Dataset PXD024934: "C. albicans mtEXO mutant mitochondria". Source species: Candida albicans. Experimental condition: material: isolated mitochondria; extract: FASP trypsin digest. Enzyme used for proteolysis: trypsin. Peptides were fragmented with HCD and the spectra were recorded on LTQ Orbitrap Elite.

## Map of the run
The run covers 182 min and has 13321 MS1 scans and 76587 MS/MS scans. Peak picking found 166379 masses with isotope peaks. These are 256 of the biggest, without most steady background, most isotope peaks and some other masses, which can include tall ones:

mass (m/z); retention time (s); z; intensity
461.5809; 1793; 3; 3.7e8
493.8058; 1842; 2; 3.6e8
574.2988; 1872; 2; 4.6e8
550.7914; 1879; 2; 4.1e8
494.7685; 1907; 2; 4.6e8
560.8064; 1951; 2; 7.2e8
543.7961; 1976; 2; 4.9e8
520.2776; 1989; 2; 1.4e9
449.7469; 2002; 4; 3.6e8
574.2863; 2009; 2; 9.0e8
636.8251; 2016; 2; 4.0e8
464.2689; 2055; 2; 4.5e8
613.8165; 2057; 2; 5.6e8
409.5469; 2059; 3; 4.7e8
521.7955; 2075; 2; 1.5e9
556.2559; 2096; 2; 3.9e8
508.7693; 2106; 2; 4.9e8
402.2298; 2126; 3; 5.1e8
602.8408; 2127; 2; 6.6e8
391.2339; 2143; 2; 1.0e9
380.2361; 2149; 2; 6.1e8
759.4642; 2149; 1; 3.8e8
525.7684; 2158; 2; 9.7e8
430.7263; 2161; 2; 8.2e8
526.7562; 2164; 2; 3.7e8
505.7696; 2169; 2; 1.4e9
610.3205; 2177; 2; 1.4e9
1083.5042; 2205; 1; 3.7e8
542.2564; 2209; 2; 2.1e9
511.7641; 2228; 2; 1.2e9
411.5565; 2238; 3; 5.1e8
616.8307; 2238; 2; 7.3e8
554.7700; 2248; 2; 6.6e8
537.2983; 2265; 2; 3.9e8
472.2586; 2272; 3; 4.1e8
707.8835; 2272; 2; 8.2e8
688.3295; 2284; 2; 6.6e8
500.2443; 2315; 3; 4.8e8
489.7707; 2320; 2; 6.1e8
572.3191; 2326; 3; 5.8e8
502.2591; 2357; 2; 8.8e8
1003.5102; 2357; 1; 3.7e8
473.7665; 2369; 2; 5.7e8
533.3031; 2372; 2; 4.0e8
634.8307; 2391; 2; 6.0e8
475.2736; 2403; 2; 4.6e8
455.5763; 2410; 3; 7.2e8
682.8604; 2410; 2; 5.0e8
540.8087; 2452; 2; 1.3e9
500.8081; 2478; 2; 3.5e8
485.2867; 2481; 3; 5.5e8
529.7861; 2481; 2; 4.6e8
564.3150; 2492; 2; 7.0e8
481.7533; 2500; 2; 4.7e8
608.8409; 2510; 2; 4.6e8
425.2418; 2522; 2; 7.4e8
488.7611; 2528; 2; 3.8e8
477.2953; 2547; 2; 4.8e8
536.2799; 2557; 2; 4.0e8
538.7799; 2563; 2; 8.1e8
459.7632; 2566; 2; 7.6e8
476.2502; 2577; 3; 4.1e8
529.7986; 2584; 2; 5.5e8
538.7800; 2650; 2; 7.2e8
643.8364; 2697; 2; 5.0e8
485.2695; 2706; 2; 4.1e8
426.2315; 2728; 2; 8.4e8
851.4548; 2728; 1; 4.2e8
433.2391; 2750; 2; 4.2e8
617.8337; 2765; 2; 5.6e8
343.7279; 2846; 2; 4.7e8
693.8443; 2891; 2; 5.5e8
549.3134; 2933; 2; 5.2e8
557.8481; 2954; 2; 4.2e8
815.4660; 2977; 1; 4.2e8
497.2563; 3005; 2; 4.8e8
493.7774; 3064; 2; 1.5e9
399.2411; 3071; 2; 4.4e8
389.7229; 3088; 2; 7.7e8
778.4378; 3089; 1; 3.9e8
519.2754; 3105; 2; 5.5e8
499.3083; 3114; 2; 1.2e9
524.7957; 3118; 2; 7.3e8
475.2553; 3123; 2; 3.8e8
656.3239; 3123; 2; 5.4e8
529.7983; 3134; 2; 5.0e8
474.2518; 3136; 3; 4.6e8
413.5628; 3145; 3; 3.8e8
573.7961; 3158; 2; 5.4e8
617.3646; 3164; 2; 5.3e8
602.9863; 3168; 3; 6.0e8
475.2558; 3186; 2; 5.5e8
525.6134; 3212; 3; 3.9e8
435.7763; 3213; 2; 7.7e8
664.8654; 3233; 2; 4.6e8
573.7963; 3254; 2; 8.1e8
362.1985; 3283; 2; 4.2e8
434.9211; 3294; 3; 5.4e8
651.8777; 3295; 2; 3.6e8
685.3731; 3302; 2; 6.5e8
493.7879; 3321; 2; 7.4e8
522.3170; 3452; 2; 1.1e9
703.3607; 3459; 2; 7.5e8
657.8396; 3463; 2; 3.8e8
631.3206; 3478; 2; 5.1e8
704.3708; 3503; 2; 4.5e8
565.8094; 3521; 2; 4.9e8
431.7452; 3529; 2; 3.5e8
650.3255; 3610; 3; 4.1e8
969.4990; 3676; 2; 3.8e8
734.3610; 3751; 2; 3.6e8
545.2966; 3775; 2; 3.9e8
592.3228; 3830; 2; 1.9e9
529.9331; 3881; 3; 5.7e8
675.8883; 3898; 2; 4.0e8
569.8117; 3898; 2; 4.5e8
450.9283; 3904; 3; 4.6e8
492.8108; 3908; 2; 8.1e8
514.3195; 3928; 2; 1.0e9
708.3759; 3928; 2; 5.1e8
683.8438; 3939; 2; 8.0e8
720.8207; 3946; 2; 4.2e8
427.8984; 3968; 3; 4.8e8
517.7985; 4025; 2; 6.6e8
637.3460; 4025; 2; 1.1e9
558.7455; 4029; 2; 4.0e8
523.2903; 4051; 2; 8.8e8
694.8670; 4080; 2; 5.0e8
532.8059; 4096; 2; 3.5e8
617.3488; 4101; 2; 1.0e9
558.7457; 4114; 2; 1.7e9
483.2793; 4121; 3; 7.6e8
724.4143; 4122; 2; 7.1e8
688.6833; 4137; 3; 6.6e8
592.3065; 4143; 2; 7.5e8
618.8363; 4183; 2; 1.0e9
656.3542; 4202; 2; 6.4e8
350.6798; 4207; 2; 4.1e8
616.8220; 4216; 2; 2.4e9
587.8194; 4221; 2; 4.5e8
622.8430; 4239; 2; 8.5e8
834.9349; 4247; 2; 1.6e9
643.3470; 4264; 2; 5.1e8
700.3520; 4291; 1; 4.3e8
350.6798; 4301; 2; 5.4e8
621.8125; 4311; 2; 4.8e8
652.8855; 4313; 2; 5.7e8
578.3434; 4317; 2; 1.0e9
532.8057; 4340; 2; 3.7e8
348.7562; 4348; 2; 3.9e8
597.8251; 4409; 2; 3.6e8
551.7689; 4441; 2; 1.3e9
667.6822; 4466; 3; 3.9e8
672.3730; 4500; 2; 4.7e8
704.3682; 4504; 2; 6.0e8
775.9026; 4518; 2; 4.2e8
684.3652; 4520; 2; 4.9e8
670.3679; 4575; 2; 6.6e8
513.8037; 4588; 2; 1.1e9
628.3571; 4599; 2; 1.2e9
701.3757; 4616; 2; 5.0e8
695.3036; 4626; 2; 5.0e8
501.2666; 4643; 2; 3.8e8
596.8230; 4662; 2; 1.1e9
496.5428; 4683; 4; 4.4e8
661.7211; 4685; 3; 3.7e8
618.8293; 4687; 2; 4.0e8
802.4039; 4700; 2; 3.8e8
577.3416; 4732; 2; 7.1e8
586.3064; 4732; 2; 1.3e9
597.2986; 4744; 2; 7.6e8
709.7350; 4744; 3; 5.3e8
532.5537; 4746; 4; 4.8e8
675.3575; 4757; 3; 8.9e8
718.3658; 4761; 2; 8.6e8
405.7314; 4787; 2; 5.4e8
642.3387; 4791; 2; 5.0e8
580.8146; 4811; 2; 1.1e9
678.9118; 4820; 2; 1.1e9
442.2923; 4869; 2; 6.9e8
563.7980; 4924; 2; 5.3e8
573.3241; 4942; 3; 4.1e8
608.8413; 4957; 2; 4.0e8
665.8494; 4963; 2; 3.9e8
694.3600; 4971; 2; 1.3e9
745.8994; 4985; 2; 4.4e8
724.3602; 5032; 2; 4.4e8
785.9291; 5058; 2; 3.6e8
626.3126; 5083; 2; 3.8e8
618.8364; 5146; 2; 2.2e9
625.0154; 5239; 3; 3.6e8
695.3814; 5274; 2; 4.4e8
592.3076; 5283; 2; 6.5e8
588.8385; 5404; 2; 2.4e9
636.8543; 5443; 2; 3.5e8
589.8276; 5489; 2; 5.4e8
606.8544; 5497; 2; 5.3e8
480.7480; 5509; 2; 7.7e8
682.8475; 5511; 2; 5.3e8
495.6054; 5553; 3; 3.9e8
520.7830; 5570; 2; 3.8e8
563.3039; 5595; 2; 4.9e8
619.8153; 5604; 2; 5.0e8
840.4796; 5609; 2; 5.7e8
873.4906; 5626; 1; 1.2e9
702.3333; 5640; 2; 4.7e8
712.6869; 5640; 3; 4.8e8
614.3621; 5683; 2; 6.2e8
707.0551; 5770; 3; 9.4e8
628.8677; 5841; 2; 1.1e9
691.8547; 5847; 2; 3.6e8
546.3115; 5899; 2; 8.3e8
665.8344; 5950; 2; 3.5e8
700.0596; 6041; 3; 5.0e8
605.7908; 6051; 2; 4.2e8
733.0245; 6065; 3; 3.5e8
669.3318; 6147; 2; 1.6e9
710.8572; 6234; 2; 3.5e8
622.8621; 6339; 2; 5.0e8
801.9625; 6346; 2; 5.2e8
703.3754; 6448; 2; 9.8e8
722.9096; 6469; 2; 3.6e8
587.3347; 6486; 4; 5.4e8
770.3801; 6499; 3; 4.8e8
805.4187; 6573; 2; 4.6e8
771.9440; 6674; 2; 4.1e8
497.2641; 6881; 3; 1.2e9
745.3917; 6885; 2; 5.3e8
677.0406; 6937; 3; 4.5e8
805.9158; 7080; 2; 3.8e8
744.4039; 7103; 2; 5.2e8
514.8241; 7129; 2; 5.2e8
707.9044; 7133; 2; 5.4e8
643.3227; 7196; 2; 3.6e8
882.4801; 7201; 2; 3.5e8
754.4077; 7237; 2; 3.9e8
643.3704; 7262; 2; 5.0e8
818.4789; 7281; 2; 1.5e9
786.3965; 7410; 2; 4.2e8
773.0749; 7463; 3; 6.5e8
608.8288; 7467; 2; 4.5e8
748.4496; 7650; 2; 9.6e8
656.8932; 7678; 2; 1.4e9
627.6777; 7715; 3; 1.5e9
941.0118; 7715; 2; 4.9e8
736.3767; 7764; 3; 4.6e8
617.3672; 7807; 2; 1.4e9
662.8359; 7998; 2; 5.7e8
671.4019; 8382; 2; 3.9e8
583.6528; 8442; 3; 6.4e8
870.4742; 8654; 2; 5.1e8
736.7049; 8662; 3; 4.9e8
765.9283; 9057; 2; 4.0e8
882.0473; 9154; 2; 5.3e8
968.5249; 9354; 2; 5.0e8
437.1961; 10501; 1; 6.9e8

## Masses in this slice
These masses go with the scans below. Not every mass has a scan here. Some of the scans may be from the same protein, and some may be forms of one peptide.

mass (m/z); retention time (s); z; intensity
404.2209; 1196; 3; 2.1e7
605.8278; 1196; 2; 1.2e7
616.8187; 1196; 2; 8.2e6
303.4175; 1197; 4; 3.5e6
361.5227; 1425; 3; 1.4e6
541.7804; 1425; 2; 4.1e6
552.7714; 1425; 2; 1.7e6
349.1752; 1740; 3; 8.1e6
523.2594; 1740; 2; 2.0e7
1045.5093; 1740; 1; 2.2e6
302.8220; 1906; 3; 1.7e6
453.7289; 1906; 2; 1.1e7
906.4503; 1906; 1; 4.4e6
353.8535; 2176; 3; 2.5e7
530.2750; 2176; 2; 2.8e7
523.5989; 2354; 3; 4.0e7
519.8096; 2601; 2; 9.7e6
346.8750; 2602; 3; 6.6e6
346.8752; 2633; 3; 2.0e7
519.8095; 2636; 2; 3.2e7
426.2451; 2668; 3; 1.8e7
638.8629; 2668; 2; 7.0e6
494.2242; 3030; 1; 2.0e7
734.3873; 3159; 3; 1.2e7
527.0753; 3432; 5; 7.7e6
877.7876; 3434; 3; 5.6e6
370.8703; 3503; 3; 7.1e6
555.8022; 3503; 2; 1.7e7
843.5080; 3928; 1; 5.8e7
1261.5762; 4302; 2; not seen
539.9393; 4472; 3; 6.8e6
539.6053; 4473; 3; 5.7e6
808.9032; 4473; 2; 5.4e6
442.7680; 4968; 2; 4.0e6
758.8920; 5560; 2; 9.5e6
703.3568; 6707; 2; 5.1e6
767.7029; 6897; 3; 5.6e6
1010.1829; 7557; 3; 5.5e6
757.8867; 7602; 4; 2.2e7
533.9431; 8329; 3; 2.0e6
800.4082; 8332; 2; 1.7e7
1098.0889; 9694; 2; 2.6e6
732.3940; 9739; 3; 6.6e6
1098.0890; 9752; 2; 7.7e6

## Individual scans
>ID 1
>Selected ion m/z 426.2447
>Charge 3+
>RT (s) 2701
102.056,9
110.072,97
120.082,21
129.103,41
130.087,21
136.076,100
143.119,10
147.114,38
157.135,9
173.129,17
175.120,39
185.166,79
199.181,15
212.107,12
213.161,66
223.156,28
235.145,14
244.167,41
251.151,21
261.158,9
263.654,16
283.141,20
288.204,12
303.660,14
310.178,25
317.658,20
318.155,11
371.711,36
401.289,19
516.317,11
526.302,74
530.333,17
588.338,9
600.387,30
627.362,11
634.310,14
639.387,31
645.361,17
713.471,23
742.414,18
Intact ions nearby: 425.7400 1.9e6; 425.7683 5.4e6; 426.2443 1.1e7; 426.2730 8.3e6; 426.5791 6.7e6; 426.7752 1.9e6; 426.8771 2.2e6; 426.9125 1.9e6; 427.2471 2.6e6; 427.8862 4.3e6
Interpreted peaks:
y_1: 175.12
y_2: 288.20
y_3: 401.29
y_4: 530.33
b_5: 634.31
b_5²⁺: 317.66
E immonium: 102.06
H immonium: 110.07
Best candidate: HREPNLEIIR
Match confidence: 99%
Protein: Acetyl-CoA carboxylase (ACC1, A0A1D8PRR7)

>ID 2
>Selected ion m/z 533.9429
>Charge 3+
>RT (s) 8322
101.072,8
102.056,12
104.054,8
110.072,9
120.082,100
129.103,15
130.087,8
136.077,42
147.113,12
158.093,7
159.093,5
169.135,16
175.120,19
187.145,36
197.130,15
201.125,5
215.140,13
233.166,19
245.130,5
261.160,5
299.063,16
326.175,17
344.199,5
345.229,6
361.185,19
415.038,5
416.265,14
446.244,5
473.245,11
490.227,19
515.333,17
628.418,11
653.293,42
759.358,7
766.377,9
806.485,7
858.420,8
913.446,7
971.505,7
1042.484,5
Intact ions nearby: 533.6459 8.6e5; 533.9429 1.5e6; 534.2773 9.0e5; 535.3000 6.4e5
Interpreted peaks:
y_1: 175.12
y_3: 361.19
y_4: 490.23
y_5: 653.29
y_6: 766.38
y_7: 913.45
y_8: 1042.48
b_2: 215.14
y_1-NH3: 158.09
b_2-H2O: 197.13
b_3-H2O: 344.20
a_2: 187.15
internal IF-CO: 233.17
internal FP: 245.13
internal IF: 261.16
internal PVE: 326.18
internal FPVE: 473.25
E immonium: 102.06
F immonium: 120.08
Y immonium: 136.08
Best candidate: TIFPVEFIYEGER
Match confidence: 99%
Protein: Acetyl-CoA carboxylase (ACC1, A0A1D8PRR7)
Probably co-isolated: KSDLEADVLLVAIGR [z=3] - y_3 345.23, y_4 416.27, y_5 515.33, y_6 628.42, b_7 759.36, b_8 858.42, b_9 971.51

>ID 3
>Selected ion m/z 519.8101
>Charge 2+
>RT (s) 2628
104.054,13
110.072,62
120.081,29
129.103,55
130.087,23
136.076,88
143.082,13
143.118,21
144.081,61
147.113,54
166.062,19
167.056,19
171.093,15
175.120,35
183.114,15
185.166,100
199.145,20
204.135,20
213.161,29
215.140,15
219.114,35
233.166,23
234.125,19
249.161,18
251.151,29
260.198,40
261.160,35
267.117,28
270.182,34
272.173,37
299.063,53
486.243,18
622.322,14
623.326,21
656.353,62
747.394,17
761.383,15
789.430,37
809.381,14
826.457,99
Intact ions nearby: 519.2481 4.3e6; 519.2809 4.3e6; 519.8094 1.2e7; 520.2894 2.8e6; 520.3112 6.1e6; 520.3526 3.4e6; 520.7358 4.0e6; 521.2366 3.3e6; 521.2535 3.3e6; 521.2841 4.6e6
Interpreted peaks:
y_1: 175.12
y_4: 486.24
y_6: 656.35
y_8: 826.46
b_2: 213.16
b_3: 270.18
a_2: 185.17
H immonium: 110.07
Best candidate: VIGIGLSHSR
Match confidence: 99%
Protein: Acetyl-CoA carboxylase (ACC1, A0A1D8PRR7)

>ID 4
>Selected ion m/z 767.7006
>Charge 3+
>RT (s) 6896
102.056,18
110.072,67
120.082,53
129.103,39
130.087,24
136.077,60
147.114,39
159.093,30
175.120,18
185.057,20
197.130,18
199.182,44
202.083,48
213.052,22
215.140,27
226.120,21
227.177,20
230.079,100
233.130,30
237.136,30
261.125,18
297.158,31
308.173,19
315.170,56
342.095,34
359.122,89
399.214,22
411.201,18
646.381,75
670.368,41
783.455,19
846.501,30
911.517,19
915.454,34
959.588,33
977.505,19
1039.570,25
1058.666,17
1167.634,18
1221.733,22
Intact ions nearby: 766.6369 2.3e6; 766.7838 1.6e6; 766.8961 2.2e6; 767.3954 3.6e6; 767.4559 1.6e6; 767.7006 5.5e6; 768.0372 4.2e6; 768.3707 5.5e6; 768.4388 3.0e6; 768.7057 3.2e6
Interpreted peaks:
y_1: 175.12
y_3: 399.21
y_6: 670.37
y_7: 783.46
y_8: 911.52
y_9: 1039.57
y_10: 1167.63
y_15²⁺: 915.45
b_2: 230.08
b_3: 359.12
b_2-NH3: 213.05
b_3-NH3: 342.10
a_2: 202.08
internal PY-CO: 233.13
internal PY: 261.13
E immonium: 102.06
H immonium: 110.07
Y immonium: 136.08
W immonium: 159.09
Best candidate: DNELPYSEWQQQISALHSR
Match confidence: 90%
Protein: Acetyl-CoA carboxylase (ACC1, A0A1D8PRR7)

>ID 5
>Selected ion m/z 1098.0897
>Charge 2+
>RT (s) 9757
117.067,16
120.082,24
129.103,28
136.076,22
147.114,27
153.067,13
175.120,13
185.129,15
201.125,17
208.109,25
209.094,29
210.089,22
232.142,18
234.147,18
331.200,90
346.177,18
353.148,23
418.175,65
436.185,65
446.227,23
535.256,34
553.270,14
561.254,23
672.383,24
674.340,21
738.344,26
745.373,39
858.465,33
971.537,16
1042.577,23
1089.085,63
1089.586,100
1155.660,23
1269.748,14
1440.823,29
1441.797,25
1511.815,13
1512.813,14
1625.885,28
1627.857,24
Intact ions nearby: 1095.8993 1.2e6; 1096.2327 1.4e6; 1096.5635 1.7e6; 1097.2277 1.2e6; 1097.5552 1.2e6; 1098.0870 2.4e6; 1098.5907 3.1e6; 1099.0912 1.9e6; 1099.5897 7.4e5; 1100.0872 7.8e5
Interpreted peaks:
y_1: 147.11
y_2: 234.15
y_3: 331.20
y_4: 446.23
y_5: 561.25
y_6: 674.34
y_7: 745.37
y_8: 858.47
y_9: 971.54
y_10: 1042.58
y_11: 1155.66
y_14: 1440.82
y_15: 1511.82
y_16: 1625.89
y_1-H2O: 129.10
b_2-H2O: 208.11
b_2-NH3: 209.09
b_4-NH3: 353.15
b_6-NH3: 553.27
b_8-NH3: 738.34
precursor-H2O²⁺: 1089.09
precursor-NH3²⁺: 1089.59
internal LA: 185.13
internal TV: 201.13
y_15+i: 1512.81
Best candidate: QPGSTVNAGDILAILALDDPSK
Match confidence: 99%
Protein: Acetyl-CoA carboxylase (ACC1, A0A1D8PRR7)

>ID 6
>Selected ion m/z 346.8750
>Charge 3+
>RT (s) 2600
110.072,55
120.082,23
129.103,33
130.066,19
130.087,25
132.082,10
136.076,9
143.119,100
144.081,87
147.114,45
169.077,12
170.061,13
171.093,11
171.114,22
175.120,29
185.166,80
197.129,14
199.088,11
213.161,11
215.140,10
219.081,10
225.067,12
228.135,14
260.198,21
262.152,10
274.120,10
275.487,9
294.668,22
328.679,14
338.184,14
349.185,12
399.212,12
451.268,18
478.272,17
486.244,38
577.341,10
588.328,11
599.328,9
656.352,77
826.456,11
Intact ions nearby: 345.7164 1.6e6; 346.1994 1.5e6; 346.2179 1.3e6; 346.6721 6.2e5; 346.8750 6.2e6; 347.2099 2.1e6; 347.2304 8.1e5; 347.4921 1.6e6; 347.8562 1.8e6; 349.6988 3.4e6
The same neutral mass as scan 3, at another charge and at about the same time. Shared peaks include scan 3's b_2, y_1, y_4, y_6 and y_8.
Interpreted peaks:
y_1: 175.12
y_2: 262.15
y_3: 399.21
y_4: 486.24
y_5: 599.33
y_6: 656.35
y_6²⁺: 328.68
y_8: 826.46
b_2: 213.16
a_2: 185.17
internal GIG: 228.14
internal LSH: 338.18
H immonium: 110.07
Best candidate: VIGIGLSHSR
Match confidence: 99%
Protein: Acetyl-CoA carboxylase (ACC1, A0A1D8PRR7)

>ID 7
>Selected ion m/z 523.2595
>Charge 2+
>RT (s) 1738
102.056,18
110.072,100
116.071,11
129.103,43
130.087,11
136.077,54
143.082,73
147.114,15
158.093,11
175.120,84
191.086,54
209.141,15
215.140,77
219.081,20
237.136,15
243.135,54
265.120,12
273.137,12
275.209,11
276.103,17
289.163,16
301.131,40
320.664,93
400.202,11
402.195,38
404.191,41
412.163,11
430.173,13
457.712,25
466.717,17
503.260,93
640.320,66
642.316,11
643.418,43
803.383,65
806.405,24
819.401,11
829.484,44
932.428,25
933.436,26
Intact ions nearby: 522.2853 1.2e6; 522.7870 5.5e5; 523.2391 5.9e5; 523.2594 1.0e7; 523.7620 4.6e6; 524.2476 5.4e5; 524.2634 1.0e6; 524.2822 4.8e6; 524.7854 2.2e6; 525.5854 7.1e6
Interpreted peaks:
y_1: 175.12
y_3: 404.19
y_4: 503.26
y_5: 640.32
y_5²⁺: 320.66
y_6: 803.38
y_6²⁺: 402.20
y_7: 932.43
y_7²⁺: 466.72
b_2: 243.14
y_1-NH3: 158.09
y_7-H2O²⁺: 457.71
a_2: 215.14
internal HV-CO: 209.14
internal HV: 237.14
internal YH-CO: 273.14
internal YH: 301.13
internal YHV: 400.20
internal EYH-H2O: 412.16
internal EYH: 430.17
E immonium: 102.06
H immonium: 110.07
Y immonium: 136.08
y_7+i: 933.44
Best candidate: IEYHVNDR
Match confidence: 99%
Protein: Acetyl-CoA carboxylase (ACC1, A0A1D8PRR7)

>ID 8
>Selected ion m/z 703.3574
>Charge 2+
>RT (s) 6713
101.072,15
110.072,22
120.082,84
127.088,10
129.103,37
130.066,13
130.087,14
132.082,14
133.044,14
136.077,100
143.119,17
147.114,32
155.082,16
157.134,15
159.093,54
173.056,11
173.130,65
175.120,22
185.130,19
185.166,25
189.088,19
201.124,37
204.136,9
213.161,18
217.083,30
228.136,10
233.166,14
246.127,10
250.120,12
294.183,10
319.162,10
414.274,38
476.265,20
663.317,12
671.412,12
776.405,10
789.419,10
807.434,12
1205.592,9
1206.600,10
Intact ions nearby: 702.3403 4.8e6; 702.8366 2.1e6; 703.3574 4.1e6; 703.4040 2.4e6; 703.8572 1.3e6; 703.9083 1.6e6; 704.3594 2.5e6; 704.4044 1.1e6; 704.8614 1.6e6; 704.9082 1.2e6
Interpreted peaks:
y_1: 147.11
y_2: 204.14
y_3: 319.16
y_6: 663.32
y_7: 776.41
y_12: 1205.59
b_2: 201.12
y_1-H2O: 129.10
y_1-NH3: 130.09
a_2: 173.13
internal GGL: 228.14
C(cam) immonium: 133.04
y_12+i: 1206.60
Best candidate: SLSDGGLLC[Carbamidomethyl]ALDGK
Match confidence: 90%
Protein: Acetyl-CoA carboxylase (ACC1, A0A1D8PRR7)

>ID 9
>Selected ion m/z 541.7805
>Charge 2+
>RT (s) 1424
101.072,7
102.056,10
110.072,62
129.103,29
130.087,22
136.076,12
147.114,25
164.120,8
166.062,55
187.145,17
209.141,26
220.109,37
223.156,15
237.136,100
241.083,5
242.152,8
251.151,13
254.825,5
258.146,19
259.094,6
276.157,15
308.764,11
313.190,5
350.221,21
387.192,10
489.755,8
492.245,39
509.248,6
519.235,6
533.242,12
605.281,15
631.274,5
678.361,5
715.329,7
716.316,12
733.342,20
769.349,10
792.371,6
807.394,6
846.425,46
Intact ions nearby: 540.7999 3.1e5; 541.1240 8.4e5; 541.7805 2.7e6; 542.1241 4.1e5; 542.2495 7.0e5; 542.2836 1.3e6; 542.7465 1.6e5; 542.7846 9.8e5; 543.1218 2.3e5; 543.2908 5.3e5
Interpreted peaks:
y_1: 147.11
y_2: 276.16
y_5: 605.28
y_6: 733.34
y_7: 846.43
y_8²⁺: 492.25
b_2: 237.14
b_3: 350.22
b_6: 678.36
y_1-H2O: 129.10
y_1-NH3: 130.09
y_2-H2O: 258.15
y_3-H2O: 387.19
y_6-H2O: 715.33
y_6-NH3: 716.32
a_2: 209.14
internal HI-CO: 223.16
internal EE-H2O: 241.08
internal IQ: 242.15
internal HI: 251.15
internal EE: 259.09
internal IQA: 313.19
Q immonium: 101.07
E immonium: 102.06
H immonium: 110.07
Best candidate: VHIQAEEEK
Match confidence: 99%
Protein: Acetyl-CoA carboxylase (ACC1, A0A1D8PRR7)

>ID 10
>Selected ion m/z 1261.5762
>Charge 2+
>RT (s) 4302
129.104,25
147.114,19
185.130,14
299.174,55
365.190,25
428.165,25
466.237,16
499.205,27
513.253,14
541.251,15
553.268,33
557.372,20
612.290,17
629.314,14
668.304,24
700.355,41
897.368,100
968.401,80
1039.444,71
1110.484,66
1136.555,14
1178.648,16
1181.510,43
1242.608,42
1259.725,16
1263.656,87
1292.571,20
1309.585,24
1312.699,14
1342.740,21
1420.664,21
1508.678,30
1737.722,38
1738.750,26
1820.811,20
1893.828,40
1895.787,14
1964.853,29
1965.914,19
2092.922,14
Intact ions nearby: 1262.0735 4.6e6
Interpreted peaks:
y_1: 147.11
y_3: 365.19
y_4: 466.24
y_5: 553.27
y_6: 668.30
y_9: 897.37
y_10: 968.40
y_11: 1039.44
y_12: 1110.48
y_13: 1181.51
y_14: 1309.59
y_16: 1508.68
y_20: 1893.83
y_21: 1964.85
y_23: 2092.92
b_2: 185.13
b_3: 299.17
b_7: 629.31
y_1-H2O: 129.10
y_14-NH3: 1292.57
b_6-NH3: 541.25
b_7-NH3: 612.29
Best candidate: LANMGAAGVNDAQQAAAAGGDDSTSMK
Match confidence: 99%
Protein: Acetyl-CoA carboxylase (ACC1, A0A1D8PRR7)

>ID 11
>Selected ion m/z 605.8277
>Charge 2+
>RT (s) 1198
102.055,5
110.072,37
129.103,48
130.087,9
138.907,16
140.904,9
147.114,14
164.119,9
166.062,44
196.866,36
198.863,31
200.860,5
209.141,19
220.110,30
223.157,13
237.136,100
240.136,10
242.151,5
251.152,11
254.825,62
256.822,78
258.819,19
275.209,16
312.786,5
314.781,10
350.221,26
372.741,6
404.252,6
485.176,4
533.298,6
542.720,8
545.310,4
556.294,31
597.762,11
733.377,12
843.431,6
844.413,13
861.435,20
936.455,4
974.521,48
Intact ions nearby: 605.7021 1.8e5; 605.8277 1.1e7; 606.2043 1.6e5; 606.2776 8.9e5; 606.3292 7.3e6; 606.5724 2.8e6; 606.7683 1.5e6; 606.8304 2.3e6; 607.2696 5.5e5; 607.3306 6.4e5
Compared with scan 9, the neutral mass is about 128.09 Da heavier. Shared peaks include scan 9's b_2, b_3 and y_1. Moved by the same mass, divided by the ion's charge: scan 9's y_2 to 404.25 (y_3 here), y_5 to 733.38 (y_6 here), y_6 to 861.44 (y_7 here), y_7 to 974.52 (y_8 here), y_8²⁺ to 556.29 (y_9²⁺ here).
Interpreted peaks:
y_1: 147.11
y_2: 275.21
y_3: 404.25
y_4: 533.30
y_6: 733.38
y_7: 861.44
y_8: 974.52
y_9²⁺: 556.29
b_2: 237.14
b_3: 350.22
b_8: 936.46
y_1-H2O: 129.10
y_1-NH3: 130.09
y_7-H2O: 843.43
y_7-NH3: 844.41
a_2: 209.14
internal HI-CO: 223.16
internal IQ: 242.15
internal HI: 251.15
E immonium: 102.06
H immonium: 110.07
Best candidate: VHIQAEEEKK
Match confidence: 99%
Protein: Acetyl-CoA carboxylase (ACC1, A0A1D8PRR7)

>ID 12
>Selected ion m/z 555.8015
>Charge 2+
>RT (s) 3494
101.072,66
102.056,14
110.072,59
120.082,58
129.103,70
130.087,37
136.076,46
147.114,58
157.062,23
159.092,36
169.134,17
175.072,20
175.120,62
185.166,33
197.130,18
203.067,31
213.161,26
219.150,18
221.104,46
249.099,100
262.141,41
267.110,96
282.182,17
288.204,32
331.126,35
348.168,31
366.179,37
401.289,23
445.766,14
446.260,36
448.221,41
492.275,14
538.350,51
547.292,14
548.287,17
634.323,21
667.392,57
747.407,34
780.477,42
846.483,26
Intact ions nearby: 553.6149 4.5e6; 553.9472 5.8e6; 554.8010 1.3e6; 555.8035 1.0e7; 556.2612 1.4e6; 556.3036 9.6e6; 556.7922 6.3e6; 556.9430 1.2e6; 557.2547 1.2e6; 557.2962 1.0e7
Interpreted peaks:
y_1: 175.12
y_2: 288.20
y_3: 401.29
y_4: 538.35
y_5: 667.39
y_6: 780.48
b_2: 203.07
b_3: 331.13
y_7-H2O²⁺: 445.77
y_7-NH3²⁺: 446.26
a_2: 175.07
precursor-NH3²⁺: 547.29
Q immonium: 101.07
E immonium: 102.06
H immonium: 110.07
Best candidate: SDQLEHILR
Match confidence: 99%
Protein: Acetyl-CoA carboxylase (ACC1, A0A1D8PRR7)
Probably co-isolated: EHVLSVWDK [z=2] - y_1 147.11, y_2 262.14, b_2 267.11, b_3 366.18, y_3 448.22, y_5 634.32, y_6 747.41

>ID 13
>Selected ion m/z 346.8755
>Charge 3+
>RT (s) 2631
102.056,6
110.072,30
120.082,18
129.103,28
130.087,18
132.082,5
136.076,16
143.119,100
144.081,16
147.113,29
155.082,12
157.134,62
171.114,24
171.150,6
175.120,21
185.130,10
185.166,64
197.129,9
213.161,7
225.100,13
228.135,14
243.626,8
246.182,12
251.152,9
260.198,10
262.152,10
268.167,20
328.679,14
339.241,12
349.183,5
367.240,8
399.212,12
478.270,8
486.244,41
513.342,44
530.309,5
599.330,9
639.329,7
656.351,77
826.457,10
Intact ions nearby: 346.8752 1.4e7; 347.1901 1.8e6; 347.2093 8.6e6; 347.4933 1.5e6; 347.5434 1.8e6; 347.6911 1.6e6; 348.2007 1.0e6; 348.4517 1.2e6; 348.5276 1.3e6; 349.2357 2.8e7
The same neutral mass as scan 3, in a different charge state and at about the same time. Shared peaks include that scan's b_2, y_1, y_4, y_6 and y_8.
Interpreted peaks:
y_1: 175.12
y_2: 262.15
y_3: 399.21
y_4: 486.24
y_4²⁺: 243.63
y_5: 599.33
y_6: 656.35
y_6²⁺: 328.68
y_8: 826.46
b_2: 213.16
y_6-NH3: 639.33
a_2: 185.17
internal GIG: 228.14
H immonium: 110.07
Best candidate: VIGIGLSHSR
Match confidence: 99%
Protein: Acetyl-CoA carboxylase (ACC1, A0A1D8PRR7)

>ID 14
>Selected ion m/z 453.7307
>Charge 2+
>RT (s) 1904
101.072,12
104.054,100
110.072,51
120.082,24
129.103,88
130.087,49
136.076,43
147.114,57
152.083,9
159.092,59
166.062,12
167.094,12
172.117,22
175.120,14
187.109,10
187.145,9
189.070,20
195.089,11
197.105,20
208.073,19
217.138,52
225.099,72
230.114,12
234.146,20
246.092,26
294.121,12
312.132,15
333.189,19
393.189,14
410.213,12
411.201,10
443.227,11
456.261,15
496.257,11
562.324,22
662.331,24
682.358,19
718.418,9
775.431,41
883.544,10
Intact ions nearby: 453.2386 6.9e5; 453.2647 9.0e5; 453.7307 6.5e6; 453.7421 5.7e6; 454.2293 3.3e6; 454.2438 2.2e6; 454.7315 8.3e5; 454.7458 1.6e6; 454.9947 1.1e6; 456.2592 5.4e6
Interpreted peaks:
y_1: 147.11
y_2: 333.19
y_3: 496.26
y_5: 682.36
y_6²⁺: 410.21
b_2: 225.10
b_3: 312.13
b_4: 411.20
y_1-H2O: 129.10
y_1-NH3: 130.09
b_3-H2O: 294.12
b_4-H2O: 393.19
a_2: 197.11
internal SV: 187.11
H immonium: 110.07
Y immonium: 136.08
W immonium: 159.09
Best candidate: SHSVYWK
Match confidence: 99%
Protein: Acetyl-CoA carboxylase (ACC1, A0A1D8PRR7)

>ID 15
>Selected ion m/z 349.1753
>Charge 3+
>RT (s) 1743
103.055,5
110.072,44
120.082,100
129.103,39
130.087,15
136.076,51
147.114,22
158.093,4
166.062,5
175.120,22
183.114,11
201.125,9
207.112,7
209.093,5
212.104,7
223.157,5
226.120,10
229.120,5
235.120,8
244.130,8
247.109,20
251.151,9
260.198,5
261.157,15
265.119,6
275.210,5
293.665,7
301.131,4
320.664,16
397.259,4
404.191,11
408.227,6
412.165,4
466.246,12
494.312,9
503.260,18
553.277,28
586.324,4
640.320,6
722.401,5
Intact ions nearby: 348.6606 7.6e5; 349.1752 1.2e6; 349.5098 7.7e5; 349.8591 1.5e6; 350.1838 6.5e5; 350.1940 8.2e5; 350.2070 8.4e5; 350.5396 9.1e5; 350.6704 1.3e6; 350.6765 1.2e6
The same neutral mass as scan 7, at another charge and at about the same time. Shared peaks include scan 7's y_1, y_3, y_4, y_5 and y_5²⁺.
Interpreted peaks:
y_1: 175.12
y_3: 404.19
y_4: 503.26
y_5: 640.32
y_5²⁺: 320.66
y_1-NH3: 158.09
H immonium: 110.07
Y immonium: 136.08
Best candidate: IEYHVNDR
Match confidence: 99%
Protein: Acetyl-CoA carboxylase (ACC1, A0A1D8PRR7)

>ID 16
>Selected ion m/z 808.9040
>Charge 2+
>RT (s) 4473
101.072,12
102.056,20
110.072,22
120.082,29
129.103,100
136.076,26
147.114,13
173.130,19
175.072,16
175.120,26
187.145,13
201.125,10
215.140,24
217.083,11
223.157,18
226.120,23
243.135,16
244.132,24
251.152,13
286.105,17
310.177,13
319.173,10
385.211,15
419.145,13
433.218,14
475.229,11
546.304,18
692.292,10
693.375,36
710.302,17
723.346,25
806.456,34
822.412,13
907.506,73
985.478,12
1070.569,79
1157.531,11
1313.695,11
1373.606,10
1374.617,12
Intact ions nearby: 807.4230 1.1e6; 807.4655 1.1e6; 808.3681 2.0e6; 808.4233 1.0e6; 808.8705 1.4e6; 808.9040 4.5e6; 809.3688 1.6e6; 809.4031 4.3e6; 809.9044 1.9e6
Interpreted peaks:
y_1: 175.12
y_3: 319.17
y_4: 433.22
y_5: 546.30
y_6: 693.38
y_7: 806.46
y_8: 907.51
y_9: 1070.57
y_11: 1313.70
b_2: 175.07
b_4: 419.15
b_6: 710.30
b_3-H2O: 286.11
b_6-H2O: 692.29
internal TL-CO: 187.15
internal TL: 215.14
internal SE: 217.08
internal DK: 244.13
E immonium: 102.06
F immonium: 120.08
Y immonium: 136.08
Best candidate: SSEDKYTLFLNGSR
Match confidence: 99%
Protein: Acetyl-CoA carboxylase (ACC1, A0A1D8PRR7)
Probably co-isolated: IETDGDYVTFGNER [z=2] - b_2 243.14, y_4 475.23, y_6 723.35, y_7 822.41, y_8 985.48, y_10 1157.53, y_12 1373.61

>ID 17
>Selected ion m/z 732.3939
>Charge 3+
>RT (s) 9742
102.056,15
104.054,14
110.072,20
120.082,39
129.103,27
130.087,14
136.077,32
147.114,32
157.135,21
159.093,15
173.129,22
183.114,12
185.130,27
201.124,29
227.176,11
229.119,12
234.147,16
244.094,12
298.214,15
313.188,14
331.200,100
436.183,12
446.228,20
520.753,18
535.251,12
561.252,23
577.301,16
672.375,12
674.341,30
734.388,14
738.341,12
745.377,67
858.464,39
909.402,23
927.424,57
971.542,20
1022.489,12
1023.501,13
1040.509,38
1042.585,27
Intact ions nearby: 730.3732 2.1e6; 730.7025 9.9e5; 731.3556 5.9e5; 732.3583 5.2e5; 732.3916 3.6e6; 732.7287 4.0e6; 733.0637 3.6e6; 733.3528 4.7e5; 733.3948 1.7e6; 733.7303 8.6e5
The same neutral mass as scan 5, in a different charge state and at about the same time. The peaks in common include scan 5's y_3, y_4, y_5, y_6, y_7, y_8, y_9 and y_10.
Interpreted peaks:
y_1: 147.11
y_2: 234.15
y_3: 331.20
y_4: 446.23
y_5: 561.25
y_6: 674.34
y_7: 745.38
y_8: 858.46
y_9: 971.54
y_10: 1042.59
b_10: 927.42
b_11: 1040.51
y_1-H2O: 129.10
y_1-NH3: 130.09
y_3-H2O: 313.19
b_8-NH3: 738.34
b_11-H2O: 1022.49
internal LA-CO: 157.14
internal TV-CO: 173.13
internal TV-H2O: 183.11
internal LA: 185.13
internal TV: 201.12
internal IL: 227.18
internal DI: 229.12
internal AGD: 244.09
internal ILA: 298.21
b_11-H2O+i: 1023.50
Best candidate: QPGSTVNAGDILAILALDDPSK
Match confidence: 99%
Protein: Acetyl-CoA carboxylase (ACC1, A0A1D8PRR7)

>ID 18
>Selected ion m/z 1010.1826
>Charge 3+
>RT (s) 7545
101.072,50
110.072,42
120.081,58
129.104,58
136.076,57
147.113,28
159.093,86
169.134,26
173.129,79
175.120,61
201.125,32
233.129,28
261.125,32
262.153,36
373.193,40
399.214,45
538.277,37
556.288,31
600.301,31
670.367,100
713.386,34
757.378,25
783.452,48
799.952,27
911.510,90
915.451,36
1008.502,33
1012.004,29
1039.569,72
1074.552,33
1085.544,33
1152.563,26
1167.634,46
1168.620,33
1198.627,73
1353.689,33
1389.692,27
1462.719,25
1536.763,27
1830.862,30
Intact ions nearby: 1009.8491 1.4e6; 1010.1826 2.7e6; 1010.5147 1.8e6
Interpreted peaks:
y_1: 175.12
y_2: 262.15
y_3: 399.21
y_6: 670.37
y_7: 783.45
y_8: 911.51
y_9: 1039.57
y_10: 1167.63
y_15²⁺: 915.45
b_2: 201.13
b_10: 1085.54
b_11: 1198.63
a_2: 173.13
internal PY-CO: 233.13
internal PY: 261.13
Q immonium: 101.07
H immonium: 110.07
Y immonium: 136.08
W immonium: 159.09
Best candidate: SLGEVLKDNELPYSEWQQQISALHSR via the M+1 peak
Match confidence: 90%
Protein: Acetyl-CoA carboxylase (ACC1, A0A1D8PRR7)

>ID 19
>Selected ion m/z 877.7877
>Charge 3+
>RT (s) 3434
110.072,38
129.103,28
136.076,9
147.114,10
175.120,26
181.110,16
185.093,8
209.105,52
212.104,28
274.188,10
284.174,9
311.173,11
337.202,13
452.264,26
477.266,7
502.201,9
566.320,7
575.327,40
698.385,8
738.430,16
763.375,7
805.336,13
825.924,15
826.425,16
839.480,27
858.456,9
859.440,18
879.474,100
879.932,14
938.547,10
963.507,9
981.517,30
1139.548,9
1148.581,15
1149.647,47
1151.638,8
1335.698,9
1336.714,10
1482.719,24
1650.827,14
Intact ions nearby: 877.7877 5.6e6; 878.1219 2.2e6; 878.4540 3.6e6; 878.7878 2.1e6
Interpreted peaks:
y_1: 147.11
y_2: 284.17
y_4: 452.26
y_7: 738.43
y_8: 839.48
y_9: 938.55
y_11: 1149.65
y_11²⁺: 575.33
y_16: 1650.83
y_16²⁺: 825.92
b_2: 209.11
b_3: 337.20
b_9: 981.52
b_14: 1482.72
y_1-H2O: 129.10
y_11-H2O²⁺: 566.32
b_9-H2O: 963.51
b_11-NH3: 1148.58
a_2: 181.11
internal PS: 185.09
internal PN: 212.10
internal PNV: 311.17
internal PSMGE: 502.20
H immonium: 110.07
y_16²⁺+i: 826.43
Best candidate: HAKPFEGTLPSMGEPNVTGTKPAHK
Match confidence: 90%
Protein: Acetyl-CoA carboxylase (ACC1, A0A1D8PRR7)

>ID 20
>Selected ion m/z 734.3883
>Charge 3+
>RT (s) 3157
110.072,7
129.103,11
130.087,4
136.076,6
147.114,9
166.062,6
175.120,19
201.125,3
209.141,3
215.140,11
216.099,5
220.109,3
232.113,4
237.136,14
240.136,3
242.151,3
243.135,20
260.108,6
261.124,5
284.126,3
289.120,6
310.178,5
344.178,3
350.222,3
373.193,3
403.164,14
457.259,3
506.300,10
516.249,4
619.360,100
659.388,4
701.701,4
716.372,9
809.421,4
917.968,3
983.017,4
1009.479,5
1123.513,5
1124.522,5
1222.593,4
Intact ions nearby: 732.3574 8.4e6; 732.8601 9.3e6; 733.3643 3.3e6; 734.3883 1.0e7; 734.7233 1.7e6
Against scan 11, this peptide measures about 990.50 Da heavier. Recurring here: scan 11's b_2, b_3 and y_1.
Interpreted peaks:
y_1: 147.11
y_16²⁺: 983.02
b_2: 237.14
b_3: 350.22
y_1-H2O: 129.10
y_1-NH3: 130.09
y_15-NH3²⁺: 917.97
a_2: 209.14
H immonium: 110.07
Y immonium: 136.08
Best candidate: VHIQAEEEKKEYIQSLEK
Match confidence: 60%
Next best: something else (40%)
Protein: Acetyl-CoA carboxylase (ACC1, A0A1D8PRR7), if the peptide is right

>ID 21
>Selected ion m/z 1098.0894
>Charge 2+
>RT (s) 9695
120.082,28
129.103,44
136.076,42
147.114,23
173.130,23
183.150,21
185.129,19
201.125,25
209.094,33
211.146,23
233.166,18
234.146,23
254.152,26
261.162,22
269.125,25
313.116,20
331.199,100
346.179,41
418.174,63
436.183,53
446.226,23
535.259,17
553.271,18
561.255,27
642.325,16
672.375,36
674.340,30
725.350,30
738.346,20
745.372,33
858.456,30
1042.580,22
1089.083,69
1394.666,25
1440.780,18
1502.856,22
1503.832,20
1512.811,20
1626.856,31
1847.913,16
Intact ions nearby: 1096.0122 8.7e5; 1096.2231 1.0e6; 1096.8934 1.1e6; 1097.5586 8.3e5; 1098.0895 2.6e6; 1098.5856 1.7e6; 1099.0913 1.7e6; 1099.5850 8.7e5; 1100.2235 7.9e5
Same precursor as scan 5. Recurring here: scan 5's y_2, y_3, y_4, y_5, y_6, y_7, y_8 and y_10.
Interpreted peaks:
y_1: 147.11
y_2: 234.15
y_3: 331.20
y_4: 446.23
y_5: 561.26
y_6: 674.34
y_7: 745.37
y_8: 858.46
y_10: 1042.58
y_1-H2O: 129.10
b_2-NH3: 209.09
b_6-NH3: 553.27
b_8-NH3: 738.35
b_16-H2O: 1503.83
precursor-H2O²⁺: 1089.08
internal TV-CO: 173.13
internal LA: 185.13
internal TV: 201.13
Best candidate: QPGSTVNAGDILAILALDDPSK
Match confidence: 90%
Protein: Acetyl-CoA carboxylase (ACC1, A0A1D8PRR7)

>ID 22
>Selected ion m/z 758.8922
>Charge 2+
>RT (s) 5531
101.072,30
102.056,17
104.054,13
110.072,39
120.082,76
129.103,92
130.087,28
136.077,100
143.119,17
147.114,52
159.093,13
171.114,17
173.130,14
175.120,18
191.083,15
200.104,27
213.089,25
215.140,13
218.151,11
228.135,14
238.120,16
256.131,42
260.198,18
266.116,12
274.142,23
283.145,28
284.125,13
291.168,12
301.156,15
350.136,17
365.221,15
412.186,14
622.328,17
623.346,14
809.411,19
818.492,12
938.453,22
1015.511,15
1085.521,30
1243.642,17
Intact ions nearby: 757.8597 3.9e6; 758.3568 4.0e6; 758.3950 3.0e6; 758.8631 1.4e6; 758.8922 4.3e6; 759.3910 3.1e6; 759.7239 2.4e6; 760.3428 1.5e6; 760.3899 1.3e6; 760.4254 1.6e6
Interpreted peaks:
y_1: 147.11
y_2: 218.15
y_3: 365.22
y_9: 1015.51
b_3: 274.14
y_1-H2O: 129.10
y_1-NH3: 130.09
b_3-H2O: 256.13
internal YGE: 350.14
Q immonium: 101.07
E immonium: 102.06
F immonium: 120.08
Y immonium: 136.08
Best candidate: SSVVQTSYGEIFAK via the M+1 peak
Match confidence: 80%
Next best: something else (20%)
Protein: Acetyl-CoA carboxylase (ACC1, A0A1D8PRR7), if the peptide is right

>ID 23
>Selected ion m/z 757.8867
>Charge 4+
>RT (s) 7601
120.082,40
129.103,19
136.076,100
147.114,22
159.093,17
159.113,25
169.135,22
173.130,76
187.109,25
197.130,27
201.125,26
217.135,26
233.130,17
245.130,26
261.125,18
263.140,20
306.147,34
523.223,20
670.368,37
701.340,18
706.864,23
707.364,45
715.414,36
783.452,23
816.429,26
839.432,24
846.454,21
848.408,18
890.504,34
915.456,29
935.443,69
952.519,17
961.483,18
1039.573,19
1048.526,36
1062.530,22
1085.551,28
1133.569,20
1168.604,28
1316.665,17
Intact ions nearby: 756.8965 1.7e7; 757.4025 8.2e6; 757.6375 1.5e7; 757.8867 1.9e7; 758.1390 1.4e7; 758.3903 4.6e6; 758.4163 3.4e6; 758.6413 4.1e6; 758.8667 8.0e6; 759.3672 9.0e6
Interpreted peaks:
y_6: 670.37
y_7: 783.45
y_9: 1039.57
y_15²⁺: 915.46
b_2: 201.13
b_10: 1085.55
a_2: 173.13
Y immonium: 136.08
W immonium: 159.09
Best candidate: SLGEVLKDNELPYSEWQQQISALHSR via the M+1 peak
Match confidence: 55%
Next best: something else (45%)
Protein: Acetyl-CoA carboxylase (ACC1, A0A1D8PRR7), if the peptide is right

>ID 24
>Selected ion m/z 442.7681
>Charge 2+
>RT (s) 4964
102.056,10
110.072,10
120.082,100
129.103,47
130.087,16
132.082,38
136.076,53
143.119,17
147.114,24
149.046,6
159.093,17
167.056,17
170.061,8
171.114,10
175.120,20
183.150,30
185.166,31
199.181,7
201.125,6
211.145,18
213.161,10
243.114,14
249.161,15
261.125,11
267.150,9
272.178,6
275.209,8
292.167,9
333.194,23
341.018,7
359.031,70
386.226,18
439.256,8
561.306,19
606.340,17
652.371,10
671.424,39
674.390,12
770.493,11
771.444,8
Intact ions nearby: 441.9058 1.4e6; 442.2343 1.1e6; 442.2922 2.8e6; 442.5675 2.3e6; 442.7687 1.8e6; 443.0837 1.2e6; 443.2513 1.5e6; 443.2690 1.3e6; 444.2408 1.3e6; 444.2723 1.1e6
Interpreted peaks:
y_1: 147.11
y_2: 333.19
y_4: 561.31
y_5: 674.39
y_6: 771.44
y_6²⁺: 386.23
b_2: 211.15
y_1-H2O: 129.10
y_1-NH3: 130.09
a_2: 183.15
internal PIVE: 439.26
E immonium: 102.06
W immonium: 159.09
Best candidate: LPIVEWK
Match confidence: 99%
Protein: Acetyl-CoA carboxylase (ACC1, A0A1D8PRR7)

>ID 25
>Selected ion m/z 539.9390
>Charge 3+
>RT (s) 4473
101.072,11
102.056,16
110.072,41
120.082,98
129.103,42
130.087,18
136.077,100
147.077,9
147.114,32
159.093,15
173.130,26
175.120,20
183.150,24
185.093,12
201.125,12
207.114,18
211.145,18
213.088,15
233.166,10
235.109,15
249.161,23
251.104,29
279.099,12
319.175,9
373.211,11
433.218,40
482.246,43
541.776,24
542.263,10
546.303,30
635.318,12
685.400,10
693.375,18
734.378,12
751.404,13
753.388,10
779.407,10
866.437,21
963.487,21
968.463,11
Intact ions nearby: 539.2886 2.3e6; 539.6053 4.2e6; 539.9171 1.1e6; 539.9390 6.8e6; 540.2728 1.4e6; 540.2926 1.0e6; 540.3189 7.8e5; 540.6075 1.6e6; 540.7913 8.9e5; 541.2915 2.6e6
Interpreted peaks:
y_1: 175.12
y_3: 319.18
y_4: 433.22
y_5: 546.30
y_6: 693.38
a_2: 147.08
E immonium: 102.06
F immonium: 120.08
Y immonium: 136.08
Best candidate: SSEDKYTLFLNGSR via the M+1 peak
Match confidence: 90%
Protein: Acetyl-CoA carboxylase (ACC1, A0A1D8PRR7)

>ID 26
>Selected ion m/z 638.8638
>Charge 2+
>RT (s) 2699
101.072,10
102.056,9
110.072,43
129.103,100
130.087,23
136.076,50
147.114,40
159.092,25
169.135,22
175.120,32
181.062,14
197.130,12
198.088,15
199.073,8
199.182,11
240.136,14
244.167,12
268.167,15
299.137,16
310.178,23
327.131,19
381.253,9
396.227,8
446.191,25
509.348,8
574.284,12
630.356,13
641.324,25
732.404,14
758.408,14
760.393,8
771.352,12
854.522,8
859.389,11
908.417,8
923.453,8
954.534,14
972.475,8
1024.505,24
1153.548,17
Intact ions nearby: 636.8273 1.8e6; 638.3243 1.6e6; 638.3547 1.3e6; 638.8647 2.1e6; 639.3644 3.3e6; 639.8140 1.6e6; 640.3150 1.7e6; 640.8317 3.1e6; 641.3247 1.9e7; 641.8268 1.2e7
Interpreted peaks:
y_1: 175.12
y_7: 854.52
b_7-NH3: 859.39
b_8-NH3: 972.48
precursor-NH3²⁺: 630.36
E immonium: 102.06
H immonium: 110.07
Best candidate: HREPNLEIIR
Match confidence: 60%
Next best: something else (40%)
Protein: Acetyl-CoA carboxylase (ACC1, A0A1D8PRR7), if the peptide is right

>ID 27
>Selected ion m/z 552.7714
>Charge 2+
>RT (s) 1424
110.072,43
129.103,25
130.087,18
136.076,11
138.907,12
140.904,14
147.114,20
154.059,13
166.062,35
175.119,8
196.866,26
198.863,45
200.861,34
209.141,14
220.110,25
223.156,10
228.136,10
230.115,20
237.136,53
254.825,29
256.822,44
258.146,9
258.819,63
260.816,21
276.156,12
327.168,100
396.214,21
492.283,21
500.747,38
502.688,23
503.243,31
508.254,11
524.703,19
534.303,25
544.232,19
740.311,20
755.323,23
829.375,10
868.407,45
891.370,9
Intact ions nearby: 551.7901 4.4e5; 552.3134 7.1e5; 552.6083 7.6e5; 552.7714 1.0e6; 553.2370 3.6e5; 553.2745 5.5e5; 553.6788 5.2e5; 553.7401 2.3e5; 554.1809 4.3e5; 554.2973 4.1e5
Compared with scan 9, the neutral mass is about 21.98 Da heavier. The peaks in common include scan 9's b_2, y_1 and y_2. Moved by the same mass: that scan's y_6 to 755.32, y_7 to 868.41.
Interpreted peaks:
y_1: 147.11
y_2: 276.16
y_6: 755.32
y_7: 868.41
b_2: 237.14
y_1-H2O: 129.10
y_1-NH3: 130.09
y_2-H2O: 258.15
a_2: 209.14
H immonium: 110.07
Best candidate: VHIQAEEEK with a sodium ion in place of a proton (+21.982 Da) (unlocalised)
Match confidence: 90%
Protein: Acetyl-CoA carboxylase (ACC1, A0A1D8PRR7)

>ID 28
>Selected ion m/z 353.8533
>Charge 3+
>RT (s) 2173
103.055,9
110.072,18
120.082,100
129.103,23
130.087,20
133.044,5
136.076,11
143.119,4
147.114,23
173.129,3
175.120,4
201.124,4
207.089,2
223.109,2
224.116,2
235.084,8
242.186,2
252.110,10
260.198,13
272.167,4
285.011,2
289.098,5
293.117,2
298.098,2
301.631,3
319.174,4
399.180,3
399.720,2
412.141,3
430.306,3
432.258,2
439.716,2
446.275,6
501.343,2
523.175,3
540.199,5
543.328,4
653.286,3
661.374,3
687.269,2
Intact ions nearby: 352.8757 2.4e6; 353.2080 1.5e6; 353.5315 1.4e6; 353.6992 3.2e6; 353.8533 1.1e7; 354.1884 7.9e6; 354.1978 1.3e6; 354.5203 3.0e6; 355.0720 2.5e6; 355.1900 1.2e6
Interpreted peaks:
y_1: 147.11
y_2: 260.20
y_4: 430.31
y_5: 501.34
y_6: 661.37
y_7²⁺: 399.72
b_3: 399.18
b_6: 687.27
y_1-H2O: 129.10
y_1-NH3: 130.09
y_2-H2O: 242.19
internal NH-CO: 224.12
internal NH: 252.11
internal C[Carbamidomethyl]AG: 289.10
internal HC[Carbamidomethyl]: 298.10
internal NHC[Carbamidomethyl]: 412.14
H immonium: 110.07
F immonium: 120.08
C(cam) immonium: 133.04
Best candidate: FNHC[Carbamidomethyl]AGILK
Match confidence: 99%
Protein: Acetyl-CoA carboxylase (ACC1, A0A1D8PRR7)

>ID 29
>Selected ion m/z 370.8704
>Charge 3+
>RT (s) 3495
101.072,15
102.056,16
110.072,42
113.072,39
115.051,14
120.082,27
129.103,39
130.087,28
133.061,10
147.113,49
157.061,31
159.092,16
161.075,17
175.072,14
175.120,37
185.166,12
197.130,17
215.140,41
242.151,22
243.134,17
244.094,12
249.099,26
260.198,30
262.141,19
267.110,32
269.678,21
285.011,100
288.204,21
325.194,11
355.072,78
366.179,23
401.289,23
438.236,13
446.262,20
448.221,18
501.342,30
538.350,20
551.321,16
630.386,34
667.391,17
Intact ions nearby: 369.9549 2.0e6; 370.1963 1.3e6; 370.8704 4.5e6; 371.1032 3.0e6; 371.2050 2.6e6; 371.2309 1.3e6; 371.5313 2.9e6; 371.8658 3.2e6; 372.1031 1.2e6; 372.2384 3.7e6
The same neutral mass as scan 12, in a different charge state and at about the same time. Shared peaks include scan 12's y_1, y_2, y_3, y_4 and y_5.
Interpreted peaks:
y_1: 175.12
y_2: 288.20
y_3: 401.29
y_4: 538.35
y_4²⁺: 269.68
y_5: 667.39
y_5-H2O²⁺: 325.19
y_7-NH3²⁺: 446.26
a_2: 175.07
Q immonium: 101.07
E immonium: 102.06
H immonium: 110.07
Best candidate: SDQLEHILR
Match confidence: 99%
Protein: Acetyl-CoA carboxylase (ACC1, A0A1D8PRR7)

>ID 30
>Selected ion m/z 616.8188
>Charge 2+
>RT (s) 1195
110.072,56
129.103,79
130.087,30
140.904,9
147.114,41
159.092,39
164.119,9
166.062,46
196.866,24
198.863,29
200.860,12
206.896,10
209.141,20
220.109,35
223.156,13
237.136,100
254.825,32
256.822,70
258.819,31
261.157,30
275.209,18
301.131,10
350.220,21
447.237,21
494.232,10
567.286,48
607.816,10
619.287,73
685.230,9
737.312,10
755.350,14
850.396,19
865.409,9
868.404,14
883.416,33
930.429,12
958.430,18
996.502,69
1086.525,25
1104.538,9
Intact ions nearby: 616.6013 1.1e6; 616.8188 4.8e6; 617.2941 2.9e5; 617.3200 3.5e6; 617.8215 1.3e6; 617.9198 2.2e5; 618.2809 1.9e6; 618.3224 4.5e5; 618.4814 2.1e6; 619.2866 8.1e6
Relative to scan 11, this peptide measures about 21.98 Da heavier. Shared peaks include that scan's b_2, b_3, y_1 and y_2. Moved by the same mass, divided by the ion's charge: scan 11's b_8 to 958.43, y_7 to 883.42, y_8 to 996.50, y_9²⁺ to 567.29.
Interpreted peaks:
y_1: 147.11
y_2: 275.21
y_7: 883.42
y_8: 996.50
y_9²⁺: 567.29
b_2: 237.14
b_3: 350.22
b_8: 958.43
b_9: 1086.53
y_1-H2O: 129.10
y_1-NH3: 130.09
y_7-H2O: 865.41
a_2: 209.14
a_8: 930.43
precursor-H2O²⁺: 607.82
H immonium: 110.07
Best candidate: VHIQAEEEKK with a sodium ion in place of a proton (+21.982 Da); the site is not settled
Match confidence: 90%
Protein: Acetyl-CoA carboxylase (ACC1, A0A1D8PRR7)

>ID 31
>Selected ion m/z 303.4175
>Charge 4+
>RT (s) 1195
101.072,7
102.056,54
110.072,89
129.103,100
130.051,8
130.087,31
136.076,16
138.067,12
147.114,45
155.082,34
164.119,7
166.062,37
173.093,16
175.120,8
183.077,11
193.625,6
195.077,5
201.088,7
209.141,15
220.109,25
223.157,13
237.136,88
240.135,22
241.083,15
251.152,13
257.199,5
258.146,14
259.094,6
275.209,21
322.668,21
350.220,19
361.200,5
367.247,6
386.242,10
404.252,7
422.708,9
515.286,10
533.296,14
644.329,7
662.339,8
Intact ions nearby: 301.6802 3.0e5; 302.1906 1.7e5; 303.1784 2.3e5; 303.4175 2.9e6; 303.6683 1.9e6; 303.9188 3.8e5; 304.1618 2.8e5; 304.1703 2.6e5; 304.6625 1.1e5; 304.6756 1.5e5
Same neutral mass as scan 11, at another charge and at about the same time. Shared peaks include scan 11's b_2, b_3, y_1, y_2, y_3 and y_4.
Interpreted peaks:
y_1: 147.11
y_2: 275.21
y_3: 404.25
y_4: 533.30
y_5: 662.34
b_2: 237.14
b_3: 350.22
y_1-H2O: 129.10
y_1-NH3: 130.09
y_2-H2O: 257.20
y_3-H2O: 386.24
y_3-H2O²⁺: 193.63
y_4-H2O: 515.29
y_4-H2O²⁺: 258.15
y_5-H2O: 644.33
y_5-H2O²⁺: 322.67
y_7-NH3²⁺: 422.71
a_2: 209.14
internal AE-CO: 173.09
internal AE-H2O: 183.08
internal AE: 201.09
internal HI-CO: 223.16
internal EE-H2O: 241.08
internal HI: 251.15
internal EE: 259.09
Q immonium: 101.07
E immonium: 102.06
H immonium: 110.07
Best candidate: VHIQAEEEKK
Match confidence: 99%
Protein: Acetyl-CoA carboxylase (ACC1, A0A1D8PRR7)

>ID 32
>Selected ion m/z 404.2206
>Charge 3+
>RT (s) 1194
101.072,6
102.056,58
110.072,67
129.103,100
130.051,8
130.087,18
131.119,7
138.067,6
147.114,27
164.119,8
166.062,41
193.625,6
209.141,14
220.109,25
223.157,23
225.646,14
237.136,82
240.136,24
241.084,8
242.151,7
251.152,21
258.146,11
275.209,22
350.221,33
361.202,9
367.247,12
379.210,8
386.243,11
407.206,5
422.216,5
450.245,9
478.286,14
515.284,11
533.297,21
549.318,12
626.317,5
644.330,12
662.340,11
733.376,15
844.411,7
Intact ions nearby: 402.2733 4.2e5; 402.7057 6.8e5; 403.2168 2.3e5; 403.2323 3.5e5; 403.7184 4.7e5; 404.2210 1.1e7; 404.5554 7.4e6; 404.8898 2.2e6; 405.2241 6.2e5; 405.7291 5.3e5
The same neutral mass as scan 11, at another charge and at about the same time. The peaks in common include that scan's b_2, b_3, y_1, y_2, y_4 and y_6.
Interpreted peaks:
y_1: 147.11
y_2: 275.21
y_4: 533.30
y_5: 662.34
y_6: 733.38
b_2: 237.14
b_3: 350.22
b_5: 549.32
y_1-H2O: 129.10
y_1-NH3: 130.09
y_3-H2O: 386.24
y_3-H2O²⁺: 193.63
y_4-H2O: 515.28
y_4-H2O²⁺: 258.15
y_5-H2O: 644.33
y_7-NH3: 844.41
y_7-H2O²⁺: 422.22
a_2: 209.14
internal HI-CO: 223.16
internal IQ: 242.15
internal HI: 251.15
internal HIQ: 379.21
Q immonium: 101.07
E immonium: 102.06
H immonium: 110.07
Best candidate: VHIQAEEEKK
Match confidence: 99%
Protein: Acetyl-CoA carboxylase (ACC1, A0A1D8PRR7)

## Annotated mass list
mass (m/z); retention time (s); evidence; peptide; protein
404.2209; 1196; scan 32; VHIQAEEEKK; ACC1
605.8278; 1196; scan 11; VHIQAEEEKK; ACC1
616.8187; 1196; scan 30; VHIQAEEEKK and a sodium ion in place of a proton (+21.982 Da), position not fixed by the fragments; ACC1
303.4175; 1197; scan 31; VHIQAEEEKK; ACC1
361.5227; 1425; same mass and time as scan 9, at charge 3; VHIQAEEEK; ACC1
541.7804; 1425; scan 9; VHIQAEEEK; ACC1
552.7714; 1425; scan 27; VHIQAEEEK, carrying a sodium ion in place of a proton (+21.982 Da) at an undetermined site; ACC1
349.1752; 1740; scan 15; IEYHVNDR; ACC1
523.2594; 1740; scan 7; IEYHVNDR; ACC1
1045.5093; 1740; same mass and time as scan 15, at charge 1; IEYHVNDR; ACC1
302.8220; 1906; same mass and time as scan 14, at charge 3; SHSVYWK; ACC1
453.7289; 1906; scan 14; SHSVYWK; ACC1
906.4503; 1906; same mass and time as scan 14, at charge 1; SHSVYWK; ACC1
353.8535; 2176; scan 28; FNHC[Carbamidomethyl]AGILK; ACC1
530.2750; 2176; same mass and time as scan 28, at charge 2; FNHC[Carbamidomethyl]AGILK; ACC1
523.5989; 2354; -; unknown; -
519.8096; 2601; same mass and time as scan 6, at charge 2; VIGIGLSHSR; ACC1
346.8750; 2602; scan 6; VIGIGLSHSR; ACC1
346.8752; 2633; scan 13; VIGIGLSHSR; ACC1
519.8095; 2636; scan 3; VIGIGLSHSR; ACC1
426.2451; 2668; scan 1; HREPNLEIIR; ACC1
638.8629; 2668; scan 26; HREPNLEIIR (uncertain); ACC1, if the peptide is right
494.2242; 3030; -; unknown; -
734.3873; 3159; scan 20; VHIQAEEEKKEYIQSLEK (uncertain); ACC1, if the peptide is right
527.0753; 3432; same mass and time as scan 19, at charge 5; HAKPFEGTLPSMGEPNVTGTKPAHK; ACC1
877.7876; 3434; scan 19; HAKPFEGTLPSMGEPNVTGTKPAHK; ACC1
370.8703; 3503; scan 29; SDQLEHILR; ACC1
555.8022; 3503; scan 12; SDQLEHILR; ACC1
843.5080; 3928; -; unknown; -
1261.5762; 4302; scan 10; LANMGAAGVNDAQQAAAAGGDDSTSMK; ACC1
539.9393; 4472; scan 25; SSEDKYTLFLNGSR via the M+1 peak; ACC1
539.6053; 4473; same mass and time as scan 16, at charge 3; SSEDKYTLFLNGSR; ACC1
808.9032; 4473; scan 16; SSEDKYTLFLNGSR; ACC1
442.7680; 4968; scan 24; LPIVEWK; ACC1
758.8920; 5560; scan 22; SSVVQTSYGEIFAK via the M+1 peak (uncertain); ACC1, if the peptide is right
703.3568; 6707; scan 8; SLSDGGLLC[Carbamidomethyl]ALDGK; ACC1
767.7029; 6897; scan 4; DNELPYSEWQQQISALHSR; ACC1
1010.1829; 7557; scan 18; SLGEVLKDNELPYSEWQQQISALHSR via the M+1 peak; ACC1
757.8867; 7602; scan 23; SLGEVLKDNELPYSEWQQQISALHSR via the M+1 peak (uncertain); ACC1, if the peptide is right
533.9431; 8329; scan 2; TIFPVEFIYEGER; ACC1
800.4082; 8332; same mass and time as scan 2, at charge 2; TIFPVEFIYEGER; ACC1
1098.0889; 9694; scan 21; QPGSTVNAGDILAILALDDPSK; ACC1
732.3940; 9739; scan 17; QPGSTVNAGDILAILALDDPSK; ACC1
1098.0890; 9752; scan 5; QPGSTVNAGDILAILALDDPSK; ACC1

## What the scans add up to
- Scans 1, 2, 3, 4, 5, 6, 7, 8, 9, 10, 11, 12, 13, 14, 15, 16, 17, 18, 19, 21, 24, 25, 27, 28, 29, 30, 31 and 32: 17 peptides of Acetyl-CoA carboxylase (ACC1, A0A1D8PRR7). These scans cover residues 629-638, 657-669, 677-690, 697-717, 793-814, 817-850, 868-893, 1002-1011, 1078-1086, 1101-1110, 1155-1169 and 1172-1198 of its 2271 residues. Scans 20, 22, 23 and 26 may belong here too.